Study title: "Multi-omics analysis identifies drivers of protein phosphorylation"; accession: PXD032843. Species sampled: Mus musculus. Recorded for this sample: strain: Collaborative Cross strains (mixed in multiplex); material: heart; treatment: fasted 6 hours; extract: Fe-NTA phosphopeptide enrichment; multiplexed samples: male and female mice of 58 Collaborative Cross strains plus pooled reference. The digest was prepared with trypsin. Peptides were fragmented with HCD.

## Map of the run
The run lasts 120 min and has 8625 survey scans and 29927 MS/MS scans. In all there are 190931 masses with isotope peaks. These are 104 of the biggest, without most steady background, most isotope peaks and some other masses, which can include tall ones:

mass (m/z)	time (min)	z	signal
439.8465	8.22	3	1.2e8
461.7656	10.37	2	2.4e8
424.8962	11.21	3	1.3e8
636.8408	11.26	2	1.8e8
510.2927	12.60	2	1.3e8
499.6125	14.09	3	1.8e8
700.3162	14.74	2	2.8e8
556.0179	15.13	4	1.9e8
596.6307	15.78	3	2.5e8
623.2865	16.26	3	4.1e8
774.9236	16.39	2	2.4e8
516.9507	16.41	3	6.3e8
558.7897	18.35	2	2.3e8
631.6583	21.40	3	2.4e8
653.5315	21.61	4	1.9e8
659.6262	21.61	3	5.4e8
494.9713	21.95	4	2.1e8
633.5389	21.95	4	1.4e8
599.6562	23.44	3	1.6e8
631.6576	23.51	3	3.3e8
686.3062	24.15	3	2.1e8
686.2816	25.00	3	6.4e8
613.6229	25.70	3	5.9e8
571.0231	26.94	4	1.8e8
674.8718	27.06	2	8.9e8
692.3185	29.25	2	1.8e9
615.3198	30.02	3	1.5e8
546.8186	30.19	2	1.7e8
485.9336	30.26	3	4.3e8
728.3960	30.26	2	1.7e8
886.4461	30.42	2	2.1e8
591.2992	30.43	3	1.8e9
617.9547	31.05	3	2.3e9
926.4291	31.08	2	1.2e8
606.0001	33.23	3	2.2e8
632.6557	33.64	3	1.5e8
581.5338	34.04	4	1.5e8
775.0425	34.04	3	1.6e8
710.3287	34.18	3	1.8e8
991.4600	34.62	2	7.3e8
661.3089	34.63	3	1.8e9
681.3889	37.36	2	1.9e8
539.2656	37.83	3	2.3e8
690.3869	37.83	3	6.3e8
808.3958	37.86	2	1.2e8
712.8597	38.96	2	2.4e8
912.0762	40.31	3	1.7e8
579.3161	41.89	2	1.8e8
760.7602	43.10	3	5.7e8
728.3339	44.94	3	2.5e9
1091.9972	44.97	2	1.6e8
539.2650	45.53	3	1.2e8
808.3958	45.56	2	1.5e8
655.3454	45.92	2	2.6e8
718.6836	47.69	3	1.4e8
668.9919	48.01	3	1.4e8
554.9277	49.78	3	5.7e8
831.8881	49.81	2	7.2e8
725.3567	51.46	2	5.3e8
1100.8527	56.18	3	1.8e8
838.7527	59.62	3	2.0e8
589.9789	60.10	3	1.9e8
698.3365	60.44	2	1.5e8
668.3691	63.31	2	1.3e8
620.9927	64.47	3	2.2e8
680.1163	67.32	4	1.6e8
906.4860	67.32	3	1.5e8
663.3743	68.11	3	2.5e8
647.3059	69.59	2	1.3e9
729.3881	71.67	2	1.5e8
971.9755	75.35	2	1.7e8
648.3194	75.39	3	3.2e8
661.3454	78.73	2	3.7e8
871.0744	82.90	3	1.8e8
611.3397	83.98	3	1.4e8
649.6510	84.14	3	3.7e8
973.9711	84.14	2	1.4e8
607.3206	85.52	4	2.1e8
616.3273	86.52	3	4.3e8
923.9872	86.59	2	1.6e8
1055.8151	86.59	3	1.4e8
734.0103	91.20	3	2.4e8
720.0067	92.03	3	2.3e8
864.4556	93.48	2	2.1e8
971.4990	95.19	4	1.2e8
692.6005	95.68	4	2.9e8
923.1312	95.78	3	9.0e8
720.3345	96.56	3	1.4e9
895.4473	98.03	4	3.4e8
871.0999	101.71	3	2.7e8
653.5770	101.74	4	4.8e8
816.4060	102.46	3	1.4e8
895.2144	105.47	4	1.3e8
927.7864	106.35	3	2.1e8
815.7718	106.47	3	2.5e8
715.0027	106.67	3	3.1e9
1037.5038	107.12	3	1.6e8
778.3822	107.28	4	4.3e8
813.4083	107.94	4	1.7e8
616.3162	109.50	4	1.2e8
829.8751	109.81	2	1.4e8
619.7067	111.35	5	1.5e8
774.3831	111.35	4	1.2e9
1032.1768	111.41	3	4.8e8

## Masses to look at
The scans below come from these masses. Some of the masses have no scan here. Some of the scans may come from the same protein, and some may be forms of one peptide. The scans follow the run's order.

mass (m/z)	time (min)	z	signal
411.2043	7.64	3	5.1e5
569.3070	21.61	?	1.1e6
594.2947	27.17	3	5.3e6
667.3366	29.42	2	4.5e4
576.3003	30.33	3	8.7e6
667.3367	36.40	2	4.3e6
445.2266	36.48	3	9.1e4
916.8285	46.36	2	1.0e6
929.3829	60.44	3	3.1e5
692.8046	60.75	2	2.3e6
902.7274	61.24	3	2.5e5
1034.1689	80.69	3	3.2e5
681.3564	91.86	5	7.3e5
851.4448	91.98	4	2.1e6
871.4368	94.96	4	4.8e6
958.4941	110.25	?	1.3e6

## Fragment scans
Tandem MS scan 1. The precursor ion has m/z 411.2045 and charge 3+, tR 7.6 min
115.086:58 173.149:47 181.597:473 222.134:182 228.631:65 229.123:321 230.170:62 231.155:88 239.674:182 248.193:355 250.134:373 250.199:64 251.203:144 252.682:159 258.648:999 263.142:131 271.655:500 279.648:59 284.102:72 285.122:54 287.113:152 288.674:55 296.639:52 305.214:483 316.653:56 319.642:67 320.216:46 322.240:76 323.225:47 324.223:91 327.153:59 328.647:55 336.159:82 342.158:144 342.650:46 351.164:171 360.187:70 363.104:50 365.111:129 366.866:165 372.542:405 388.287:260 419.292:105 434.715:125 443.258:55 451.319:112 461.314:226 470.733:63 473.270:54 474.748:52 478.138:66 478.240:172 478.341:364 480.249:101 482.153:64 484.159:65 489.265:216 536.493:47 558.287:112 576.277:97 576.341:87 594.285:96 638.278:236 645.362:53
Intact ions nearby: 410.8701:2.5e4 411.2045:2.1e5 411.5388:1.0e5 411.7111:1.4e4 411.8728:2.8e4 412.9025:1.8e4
Candidates: unidentified

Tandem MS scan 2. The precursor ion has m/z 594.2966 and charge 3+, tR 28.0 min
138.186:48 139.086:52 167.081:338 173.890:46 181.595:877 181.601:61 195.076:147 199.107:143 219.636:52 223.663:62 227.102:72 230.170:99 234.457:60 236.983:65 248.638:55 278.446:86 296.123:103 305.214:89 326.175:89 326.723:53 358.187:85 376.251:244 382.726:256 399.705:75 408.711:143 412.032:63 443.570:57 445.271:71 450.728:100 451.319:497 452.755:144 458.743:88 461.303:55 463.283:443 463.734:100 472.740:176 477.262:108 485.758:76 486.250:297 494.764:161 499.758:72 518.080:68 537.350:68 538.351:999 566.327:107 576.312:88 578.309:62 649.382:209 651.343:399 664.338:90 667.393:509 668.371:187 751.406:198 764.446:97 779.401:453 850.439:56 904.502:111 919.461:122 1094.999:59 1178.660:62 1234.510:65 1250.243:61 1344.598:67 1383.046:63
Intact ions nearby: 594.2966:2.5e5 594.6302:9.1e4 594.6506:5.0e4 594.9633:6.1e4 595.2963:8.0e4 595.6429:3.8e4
Candidates:
- (tmtpro)-ASMGQAS(ph)PESK(tmtpro) [99%]
Ions assigned: 199.107 int. PE-CO | 227.102 int. PE | 305.214 tag ion | 376.251 b1 | 382.726 y4(2+) | 445.271 b2-H2O | 451.319 y1 | 452.755 y6-H3PO4(2+) | 463.283 b2 | 538.351 y2 | 566.327 a3 | 576.312 b3-H2O | 649.382 y3-H2O | 651.343 b4 | 667.393 y3 | 751.406 a5 | 764.446 y4 | 779.401 b5 | 850.439 b6 | 904.502 y6-H3PO4 | 919.461 b7-H3PO4

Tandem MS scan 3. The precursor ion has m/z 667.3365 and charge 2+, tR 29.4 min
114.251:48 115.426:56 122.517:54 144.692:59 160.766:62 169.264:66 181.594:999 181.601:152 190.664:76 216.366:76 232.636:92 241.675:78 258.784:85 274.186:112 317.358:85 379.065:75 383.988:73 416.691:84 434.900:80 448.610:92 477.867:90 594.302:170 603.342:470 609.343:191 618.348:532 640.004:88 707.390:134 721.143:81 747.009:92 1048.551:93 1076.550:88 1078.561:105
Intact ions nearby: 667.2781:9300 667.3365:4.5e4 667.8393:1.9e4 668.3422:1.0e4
Candidates:
- (tmtpro)-SSDIVSS(ph)VR [50%]
- (tmtpro)-SSDIVS(ph)SVR [40%]
The site of the modification is ambiguous.
Ions assigned for the leading candidate: 274.186 y2 | 594.302 b3 | 618.348 p-H3PO4(2+) | 707.390 b4

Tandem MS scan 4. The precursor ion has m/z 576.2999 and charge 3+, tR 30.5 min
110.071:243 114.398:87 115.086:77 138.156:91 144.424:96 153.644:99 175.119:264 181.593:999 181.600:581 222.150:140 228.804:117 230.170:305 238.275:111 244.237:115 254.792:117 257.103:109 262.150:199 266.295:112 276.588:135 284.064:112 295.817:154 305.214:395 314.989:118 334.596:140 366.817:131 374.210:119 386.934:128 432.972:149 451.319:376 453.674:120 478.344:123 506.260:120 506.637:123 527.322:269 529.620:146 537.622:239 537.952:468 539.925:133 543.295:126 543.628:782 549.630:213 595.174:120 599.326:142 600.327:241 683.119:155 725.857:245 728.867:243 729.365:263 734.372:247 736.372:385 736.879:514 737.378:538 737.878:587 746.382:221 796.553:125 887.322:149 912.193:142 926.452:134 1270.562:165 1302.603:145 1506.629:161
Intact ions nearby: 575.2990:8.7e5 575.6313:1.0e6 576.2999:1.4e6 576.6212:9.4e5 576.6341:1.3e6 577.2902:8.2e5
Candidates: unidentified

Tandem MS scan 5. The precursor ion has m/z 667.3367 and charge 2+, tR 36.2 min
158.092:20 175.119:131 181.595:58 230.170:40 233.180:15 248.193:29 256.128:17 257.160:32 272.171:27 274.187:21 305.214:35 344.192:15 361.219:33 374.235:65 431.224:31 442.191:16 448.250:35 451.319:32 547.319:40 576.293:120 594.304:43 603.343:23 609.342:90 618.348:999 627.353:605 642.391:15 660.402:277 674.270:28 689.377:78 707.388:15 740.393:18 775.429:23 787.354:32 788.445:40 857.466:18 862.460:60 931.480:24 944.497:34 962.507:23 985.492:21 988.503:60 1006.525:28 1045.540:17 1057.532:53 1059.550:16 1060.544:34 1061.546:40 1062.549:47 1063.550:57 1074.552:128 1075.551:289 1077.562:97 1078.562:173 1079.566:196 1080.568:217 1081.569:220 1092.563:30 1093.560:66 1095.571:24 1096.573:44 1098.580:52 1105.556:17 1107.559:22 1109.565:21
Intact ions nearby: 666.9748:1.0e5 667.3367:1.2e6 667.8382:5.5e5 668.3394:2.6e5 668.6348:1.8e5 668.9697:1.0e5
Candidates:
- (tmtpro)-S(ph)SDIVSSVR [98%]
Ions assigned: 158.092 y1-NH3 | 175.119 y1 | 257.160 y2-NH3 | 274.187 y2 | 305.214 tag ion | 344.192 y3-NH3 | 361.219 y3 | 431.224 y4-NH3 | 448.250 y4 | 547.319 y5 | 576.293 b3-H3PO4 | 618.348 p-H3PO4(2+) | 642.391 y6-H2O | 660.402 y6 | 674.270 b3 | 689.377 b4-H3PO4 | 775.429 y7 | 787.354 b4 | 788.445 b5-H3PO4 | 862.460 y8 | 962.507 b7-H3PO4

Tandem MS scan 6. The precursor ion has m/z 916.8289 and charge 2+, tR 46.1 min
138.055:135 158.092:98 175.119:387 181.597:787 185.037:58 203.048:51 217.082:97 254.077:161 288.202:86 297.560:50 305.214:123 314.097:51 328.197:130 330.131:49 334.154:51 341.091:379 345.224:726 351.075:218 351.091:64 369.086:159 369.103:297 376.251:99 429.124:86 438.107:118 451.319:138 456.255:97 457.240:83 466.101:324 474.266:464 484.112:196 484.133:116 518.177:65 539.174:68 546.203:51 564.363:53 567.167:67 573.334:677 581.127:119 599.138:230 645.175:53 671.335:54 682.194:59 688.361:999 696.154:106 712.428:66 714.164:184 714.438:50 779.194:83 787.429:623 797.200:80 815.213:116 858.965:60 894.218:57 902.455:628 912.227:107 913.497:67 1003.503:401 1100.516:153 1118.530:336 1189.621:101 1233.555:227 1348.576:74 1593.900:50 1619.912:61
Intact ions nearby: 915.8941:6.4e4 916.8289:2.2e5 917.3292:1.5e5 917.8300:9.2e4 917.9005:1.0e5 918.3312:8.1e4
Candidates: unknown

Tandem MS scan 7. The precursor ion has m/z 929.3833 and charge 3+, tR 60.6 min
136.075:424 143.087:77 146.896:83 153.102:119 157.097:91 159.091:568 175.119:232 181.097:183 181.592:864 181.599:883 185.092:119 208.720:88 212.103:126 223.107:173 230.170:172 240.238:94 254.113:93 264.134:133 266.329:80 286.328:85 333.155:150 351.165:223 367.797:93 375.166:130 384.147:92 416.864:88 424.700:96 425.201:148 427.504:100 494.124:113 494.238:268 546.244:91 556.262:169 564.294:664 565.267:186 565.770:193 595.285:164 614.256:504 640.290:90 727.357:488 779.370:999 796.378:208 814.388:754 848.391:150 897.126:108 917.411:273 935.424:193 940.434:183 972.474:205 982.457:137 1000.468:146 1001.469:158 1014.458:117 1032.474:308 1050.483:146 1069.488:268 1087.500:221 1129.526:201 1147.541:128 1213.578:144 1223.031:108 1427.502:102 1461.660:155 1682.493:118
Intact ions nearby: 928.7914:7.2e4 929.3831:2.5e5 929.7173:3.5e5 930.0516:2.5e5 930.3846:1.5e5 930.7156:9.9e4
Candidates:
- (tmtpro)-GSDYSWSYQT(ph)PPSS(ph)PSTTMSR [90%]
- (tmtpro)-GSDYSWS(ph)YQTPPSS(ph)PSTTMSR [5%]
The site of the modification is ambiguous.
Ions assigned for the leading candidate: 136.075 immonium Y | 157.097 int. PS-CO | 159.091 immonium W | 175.119 y1 | 185.092 int. PS | 424.700 y8-H3PO4(2+) | 494.238 y4 | 564.294 b3 | 565.267 y11-H3PO4(2+) | 565.770 y11-H3PO4(2+) iso1 | 595.285 y5 | 614.256 y11(2+) | 727.357 b4 | 779.370 y7 | 796.378 b5-H2O | 814.388 b5 | 848.391 y8-H3PO4 | 935.424 y9-H3PO4 | 972.474 a6 | 982.457 b6-H2O | 1000.468 b6 | 1001.469 b6 iso1 | 1032.474 y10-H3PO4 | 1069.488 b7-H2O | 1087.500 b7 | 1129.526 y11-H3PO4 | 1461.660 b10-H3PO4

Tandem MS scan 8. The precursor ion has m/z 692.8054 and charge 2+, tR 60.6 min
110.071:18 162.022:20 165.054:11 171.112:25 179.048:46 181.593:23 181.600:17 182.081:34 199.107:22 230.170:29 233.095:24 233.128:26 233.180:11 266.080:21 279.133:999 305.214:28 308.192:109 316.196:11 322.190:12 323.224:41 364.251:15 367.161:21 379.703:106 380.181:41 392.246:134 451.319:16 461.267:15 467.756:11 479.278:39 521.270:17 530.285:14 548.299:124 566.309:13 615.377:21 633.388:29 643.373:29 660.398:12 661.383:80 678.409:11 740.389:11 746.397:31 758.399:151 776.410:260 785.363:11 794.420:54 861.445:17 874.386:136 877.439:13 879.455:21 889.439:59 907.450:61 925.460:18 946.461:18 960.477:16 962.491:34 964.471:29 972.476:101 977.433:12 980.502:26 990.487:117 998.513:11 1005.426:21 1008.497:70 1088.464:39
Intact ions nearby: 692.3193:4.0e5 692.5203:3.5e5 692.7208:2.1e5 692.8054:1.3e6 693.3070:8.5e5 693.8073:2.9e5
Candidates:
- (tmtpro)-SSS(ph)LDMTPY [95%]
Ions assigned: 171.112 int. TP-CO | 182.081 y1 | 199.107 int. TP | 233.095 int. MT | 279.133 y2 | 305.214 tag ion | 364.251 a1 | 380.181 y3 | 392.246 b1 | 461.267 b2-H2O | 479.278 b2 | 548.299 b3-H3PO4 | 661.383 b4-H3PO4 | 776.410 b5-H3PO4 | 874.386 b5 | 907.450 b6-H3PO4 | 977.433 a6 | 1005.426 b6 | 1008.497 b7-H3PO4 | 1088.464 b7-H2O

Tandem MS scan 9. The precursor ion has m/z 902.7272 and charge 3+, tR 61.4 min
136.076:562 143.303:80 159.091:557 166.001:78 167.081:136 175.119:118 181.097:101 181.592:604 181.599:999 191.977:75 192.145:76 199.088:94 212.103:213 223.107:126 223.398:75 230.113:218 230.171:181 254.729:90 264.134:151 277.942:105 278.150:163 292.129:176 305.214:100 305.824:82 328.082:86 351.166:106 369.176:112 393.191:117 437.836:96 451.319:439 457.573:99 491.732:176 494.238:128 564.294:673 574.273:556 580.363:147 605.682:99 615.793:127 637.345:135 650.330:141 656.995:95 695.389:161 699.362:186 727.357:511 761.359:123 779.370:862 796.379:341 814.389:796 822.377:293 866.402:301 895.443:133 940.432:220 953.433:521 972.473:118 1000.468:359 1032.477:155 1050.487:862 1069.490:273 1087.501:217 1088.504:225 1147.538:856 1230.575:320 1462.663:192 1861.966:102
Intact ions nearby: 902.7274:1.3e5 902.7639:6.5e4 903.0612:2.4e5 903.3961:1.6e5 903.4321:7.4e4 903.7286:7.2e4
Compared with scan 7, this peptide measures about 79.97 Da lighter. Recurring here: that scan's b3, b4, b5, b6, b7, y1, y4 and y7. Moved by the same mass, divided by the ion's charge: scan 7's y11(2+) to 574.273.
Candidates:
- (tmtpro)-GSDYSWSYQT(ph)PPSSPSTTMSR [95%]
Ions assigned: 136.076 immonium Y | 159.091 immonium W | 175.119 y1 | 264.134 int. YQ-CO | 292.129 int. YQ | 305.214 tag ion | 369.176 int. PPSS | 393.191 y3 | 494.238 y4 | 564.294 b3 | 574.273 y11(2+) | 615.793 y12-H3PO4(2+) | 699.362 a4 | 727.357 b4 | 761.359 y7-H2O | 779.370 y7 | 796.379 b5-H2O | 814.389 b5 | 866.402 y8 | 953.433 y9 | 972.473 a6 | 1000.468 b6 | 1032.477 y10-H2O | 1050.487 y10 | 1069.490 b7-H2O | 1087.501 b7 | 1088.504 b7 iso1 | 1147.538 y11 | 1230.575 y12-H3PO4

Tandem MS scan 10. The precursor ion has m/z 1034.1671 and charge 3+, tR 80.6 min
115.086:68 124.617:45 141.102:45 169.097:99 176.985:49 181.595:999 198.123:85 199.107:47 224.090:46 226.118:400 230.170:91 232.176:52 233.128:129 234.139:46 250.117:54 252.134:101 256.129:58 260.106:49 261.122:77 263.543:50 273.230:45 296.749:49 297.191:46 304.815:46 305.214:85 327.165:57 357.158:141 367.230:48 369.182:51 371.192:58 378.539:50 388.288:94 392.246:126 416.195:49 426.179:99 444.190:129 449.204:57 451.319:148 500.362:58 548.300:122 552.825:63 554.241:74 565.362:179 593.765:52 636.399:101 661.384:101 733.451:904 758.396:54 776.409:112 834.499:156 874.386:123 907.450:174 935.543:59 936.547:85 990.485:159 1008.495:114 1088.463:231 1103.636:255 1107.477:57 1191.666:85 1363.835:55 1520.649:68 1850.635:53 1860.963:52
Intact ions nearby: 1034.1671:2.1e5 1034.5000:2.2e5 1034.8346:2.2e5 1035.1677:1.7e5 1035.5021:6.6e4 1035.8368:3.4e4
Candidates:
- (tmtpro)-SSS(ph)LDMTPYSTPQMSPATTPANK(tmtpro) [60%]
- (tmtpro)-SS(ph)SLDMTPYSTPQMSPATTPANK(tmtpro) [40%]
The site of the modification is ambiguous.
Ions assigned for the leading candidate: 256.129 int. SPA | 305.214 tag ion | 327.165 int. TPQ | 357.158 int. PQM | 367.230 y4(2+) | 371.192 int. PATT | 392.246 b1 | 444.190 int. PQMS | 449.204 int. TPYS | 451.319 y1 | 548.300 b3-H3PO4 | 565.362 y2 | 636.399 y3 | 661.384 b4-H3PO4 | 733.451 y4 | 776.409 b5-H3PO4 | 834.499 y5 | 874.386 b5 | 907.450 b6-H3PO4 | 935.543 y6 | 1008.495 b7-H3PO4 | 1088.463 b7-H2O | 1103.636 y8

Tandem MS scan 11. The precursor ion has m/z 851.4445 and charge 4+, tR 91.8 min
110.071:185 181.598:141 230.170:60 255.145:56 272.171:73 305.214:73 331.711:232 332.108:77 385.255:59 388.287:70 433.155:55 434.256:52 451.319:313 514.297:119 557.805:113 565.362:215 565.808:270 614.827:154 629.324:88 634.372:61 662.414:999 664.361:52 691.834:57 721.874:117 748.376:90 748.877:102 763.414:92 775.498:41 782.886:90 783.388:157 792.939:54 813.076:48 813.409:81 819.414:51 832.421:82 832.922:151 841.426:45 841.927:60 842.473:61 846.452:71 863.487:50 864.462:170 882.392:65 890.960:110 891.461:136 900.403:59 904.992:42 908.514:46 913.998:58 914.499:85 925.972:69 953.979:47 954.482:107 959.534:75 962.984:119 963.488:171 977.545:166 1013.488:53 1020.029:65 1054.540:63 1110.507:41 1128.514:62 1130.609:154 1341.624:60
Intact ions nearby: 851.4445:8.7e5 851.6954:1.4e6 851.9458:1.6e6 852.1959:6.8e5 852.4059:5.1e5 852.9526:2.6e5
Candidates:
- (tmtpro)-EVSSRPST(ph)PGLSVVSGISATSEDIPNK(tmtpro) [45%]
- (tmtpro)-EVSSRPS(ph)TPGLSVVSGISATSEDIPNK(tmtpro) [40%]
The site of the modification is ambiguous.
Ions assigned for the leading candidate: 305.214 tag ion | 331.711 y3(2+) | 332.108 int. SED | 433.155 int. TSED | 434.256 b1 | 451.319 y1 | 565.362 y2 | 565.808 b8-H3PO4(2+) | 662.414 y3 | 691.834 b10(2+) | 748.376 b11(2+) | 748.877 b11(2+) iso1 | 775.498 y4 | 782.886 b12-H2O(2+) | 783.388 b12-H2O(2+) iso1 | 832.421 b13-H2O(2+) | 832.922 b13-H2O(2+) iso1 | 841.426 b13(2+) | 841.927 b13(2+) iso1 | 863.487 b5 | 890.960 b14(2+) | 891.461 b14(2+) iso1 | 913.998 b16-H3PO4(2+) | 914.499 b16-H3PO4(2+) iso1 | 953.979 b16-H2O(2+) | 962.984 b16(2+) | 963.488 b16(2+) iso1 | 1054.540 b18-NH3(2+) | 1130.609 b8-H3PO4

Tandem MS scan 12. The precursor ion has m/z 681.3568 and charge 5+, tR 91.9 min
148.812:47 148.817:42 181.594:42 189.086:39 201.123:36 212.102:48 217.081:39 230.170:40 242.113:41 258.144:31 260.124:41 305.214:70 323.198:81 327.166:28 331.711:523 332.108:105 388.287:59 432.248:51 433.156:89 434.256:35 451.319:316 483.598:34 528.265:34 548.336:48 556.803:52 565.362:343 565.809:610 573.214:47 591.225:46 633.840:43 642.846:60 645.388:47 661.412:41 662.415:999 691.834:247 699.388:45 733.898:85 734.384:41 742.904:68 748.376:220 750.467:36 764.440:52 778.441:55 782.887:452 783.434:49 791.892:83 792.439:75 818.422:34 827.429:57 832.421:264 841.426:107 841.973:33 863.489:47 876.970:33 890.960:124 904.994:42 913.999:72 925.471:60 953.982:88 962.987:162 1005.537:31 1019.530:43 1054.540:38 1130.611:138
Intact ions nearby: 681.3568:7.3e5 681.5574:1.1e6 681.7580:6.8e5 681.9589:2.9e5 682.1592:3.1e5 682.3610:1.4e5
Candidates:
- (tmtpro)-EVSSRPST(ph)PGLSVVSGISATSEDIPNK(tmtpro) [60%]
- (tmtpro)-EVSSRPS(ph)TPGLSVVSGISATSEDIPNK(tmtpro) [40%]
The site of the modification is ambiguous.
Ions assigned for the leading candidate: 189.086 int. TS | 201.123 int. LS | 212.102 int. PN | 217.081 int. SE | 242.113 int. SAT-H2O | 258.144 int. GLS | 260.124 int. SAT | 305.214 tag ion | 323.198 y3-NH3(2+) | 331.711 y3(2+) | 332.108 int. SED | 432.248 b5(2+) | 433.156 int. TSED | 434.256 b1 | 451.319 y1 | 548.336 y2-NH3 | 565.362 y2 | 565.809 b8-H3PO4(2+) | 642.846 b10-H3PO4(2+) | 645.388 y3-NH3 | 662.415 y3 | 691.834 b10(2+) | 699.388 b11-H3PO4(2+) | 742.904 b12-H3PO4(2+) | 748.376 b11(2+) | 782.887 b12-H2O(2+) | 791.892 b12(2+) | 792.439 b13-H3PO4(2+) | 832.421 b13-H2O(2+) | 841.426 b13(2+) | 841.973 b14-H3PO4(2+) | 863.489 b5 | 890.960 b14(2+) | 913.999 b16-H3PO4(2+) | 925.471 b15-H2O(2+) | 953.982 b16-H2O(2+) | 962.987 b16(2+) | 1019.530 b17(2+) | 1054.540 b18-NH3(2+) | 1130.611 b8-H3PO4

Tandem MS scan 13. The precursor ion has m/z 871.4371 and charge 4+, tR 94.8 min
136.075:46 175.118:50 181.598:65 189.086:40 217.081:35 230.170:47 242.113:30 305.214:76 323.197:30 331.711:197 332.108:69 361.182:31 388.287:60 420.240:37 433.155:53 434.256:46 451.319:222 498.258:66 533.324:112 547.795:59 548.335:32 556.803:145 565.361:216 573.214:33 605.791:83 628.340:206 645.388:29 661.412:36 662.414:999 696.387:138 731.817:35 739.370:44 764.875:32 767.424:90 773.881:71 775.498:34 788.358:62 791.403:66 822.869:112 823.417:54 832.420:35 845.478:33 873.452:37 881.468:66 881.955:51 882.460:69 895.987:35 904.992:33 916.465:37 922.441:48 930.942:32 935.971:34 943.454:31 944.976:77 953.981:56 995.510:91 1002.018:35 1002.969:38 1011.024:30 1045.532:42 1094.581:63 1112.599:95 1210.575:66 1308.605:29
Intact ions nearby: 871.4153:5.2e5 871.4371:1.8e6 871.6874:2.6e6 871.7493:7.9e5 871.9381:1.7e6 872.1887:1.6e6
Candidates:
- (tmtpro)-EVS(ph)SRPST(ph)PGLSVVSGISATSEDIPNK(tmtpro) [30%]
- (tmtpro)-EVSS(ph)RPST(ph)PGLSVVSGISATSEDIPNK(tmtpro) [25%]
- (tmtpro)-EVS(ph)SRPS(ph)TPGLSVVSGISATSEDIPNK(tmtpro) [20%]
- (tmtpro)-EVSS(ph)RPS(ph)TPGLSVVSGISATSEDIPNK(tmtpro) [15%]
The site of the modification is ambiguous.
Ions assigned for the leading candidate: 189.086 int. TS | 217.081 int. SE | 305.214 tag ion | 323.197 y3-NH3(2+) | 331.711 y3(2+) | 332.108 int. SED | 433.155 int. TSED | 434.256 b1 | 451.319 y1 | 533.324 b2 | 548.335 y2-NH3 | 565.361 y2 | 605.791 b8-H3PO4(2+) | 645.388 y3-NH3 | 662.414 y3 | 731.817 b10(2+) | 739.370 b11-H3PO4(2+) | 775.498 y4 | 788.358 b11(2+) | 822.869 b12-H2O(2+) | 832.420 b13-H3PO4(2+) | 845.478 b5-H3PO4 | 881.955 b14-H3PO4(2+) | 882.460 b14-H3PO4(2+) iso1 | 930.942 b14(2+) | 943.454 b5 | 953.981 b16-H3PO4(2+) | 1002.969 b16(2+) | 1210.575 b8-H3PO4

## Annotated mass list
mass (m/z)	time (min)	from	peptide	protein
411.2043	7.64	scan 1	no label	-
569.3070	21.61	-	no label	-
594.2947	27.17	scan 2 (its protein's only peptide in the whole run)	(tmtpro)-ASMGQAS(ph)PESK(tmtpro)	Plxdc2 (rests on one peptide)
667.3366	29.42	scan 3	(tmtpro)-SSDIVSS(ph)VR (site uncertain)	Gapvd1
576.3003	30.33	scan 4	no label	-
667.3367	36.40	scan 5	(tmtpro)-S(ph)SDIVSSVR	Gapvd1
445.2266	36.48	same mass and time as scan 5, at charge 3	(tmtpro)-S(ph)SDIVSSVR	Gapvd1
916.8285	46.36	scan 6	no label	-
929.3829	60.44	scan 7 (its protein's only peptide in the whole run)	(tmtpro)-GSDYSWSYQT(ph)PPSS(ph)PSTTMSR (site uncertain)	Mtss1 (rests on one peptide)
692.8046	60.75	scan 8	(tmtpro)-SSS(ph)LDMTPY	Gapvd1
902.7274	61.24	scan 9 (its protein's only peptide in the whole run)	(tmtpro)-GSDYSWSYQT(ph)PPSSPSTTMSR	Mtss1 (rests on one peptide)
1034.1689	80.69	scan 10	(tmtpro)-SSS(ph)LDMTPYSTPQMSPATTPANK(tmtpro) (site uncertain)	Gapvd1
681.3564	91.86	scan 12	(tmtpro)-EVSSRPST(ph)PGLSVVSGISATSEDIPNK(tmtpro) (site uncertain)	Gapvd1
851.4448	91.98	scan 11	(tmtpro)-EVSSRPST(ph)PGLSVVSGISATSEDIPNK(tmtpro) (site uncertain)	Gapvd1
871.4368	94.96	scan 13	(tmtpro)-EVS(ph)SRPST(ph)PGLSVVSGISATSEDIPNK(tmtpro) (site uncertain)	Gapvd1
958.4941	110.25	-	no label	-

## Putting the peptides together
- Scans 3, 5, 8, 10, 11, 12 and 13: 4 peptides of GTPase-activating protein and VPS9 domain-containing protein 1 (Gapvd1, Q6PAR5). These scans cover residues 452-474, 755-781 and 902-910 of its 1458 residues.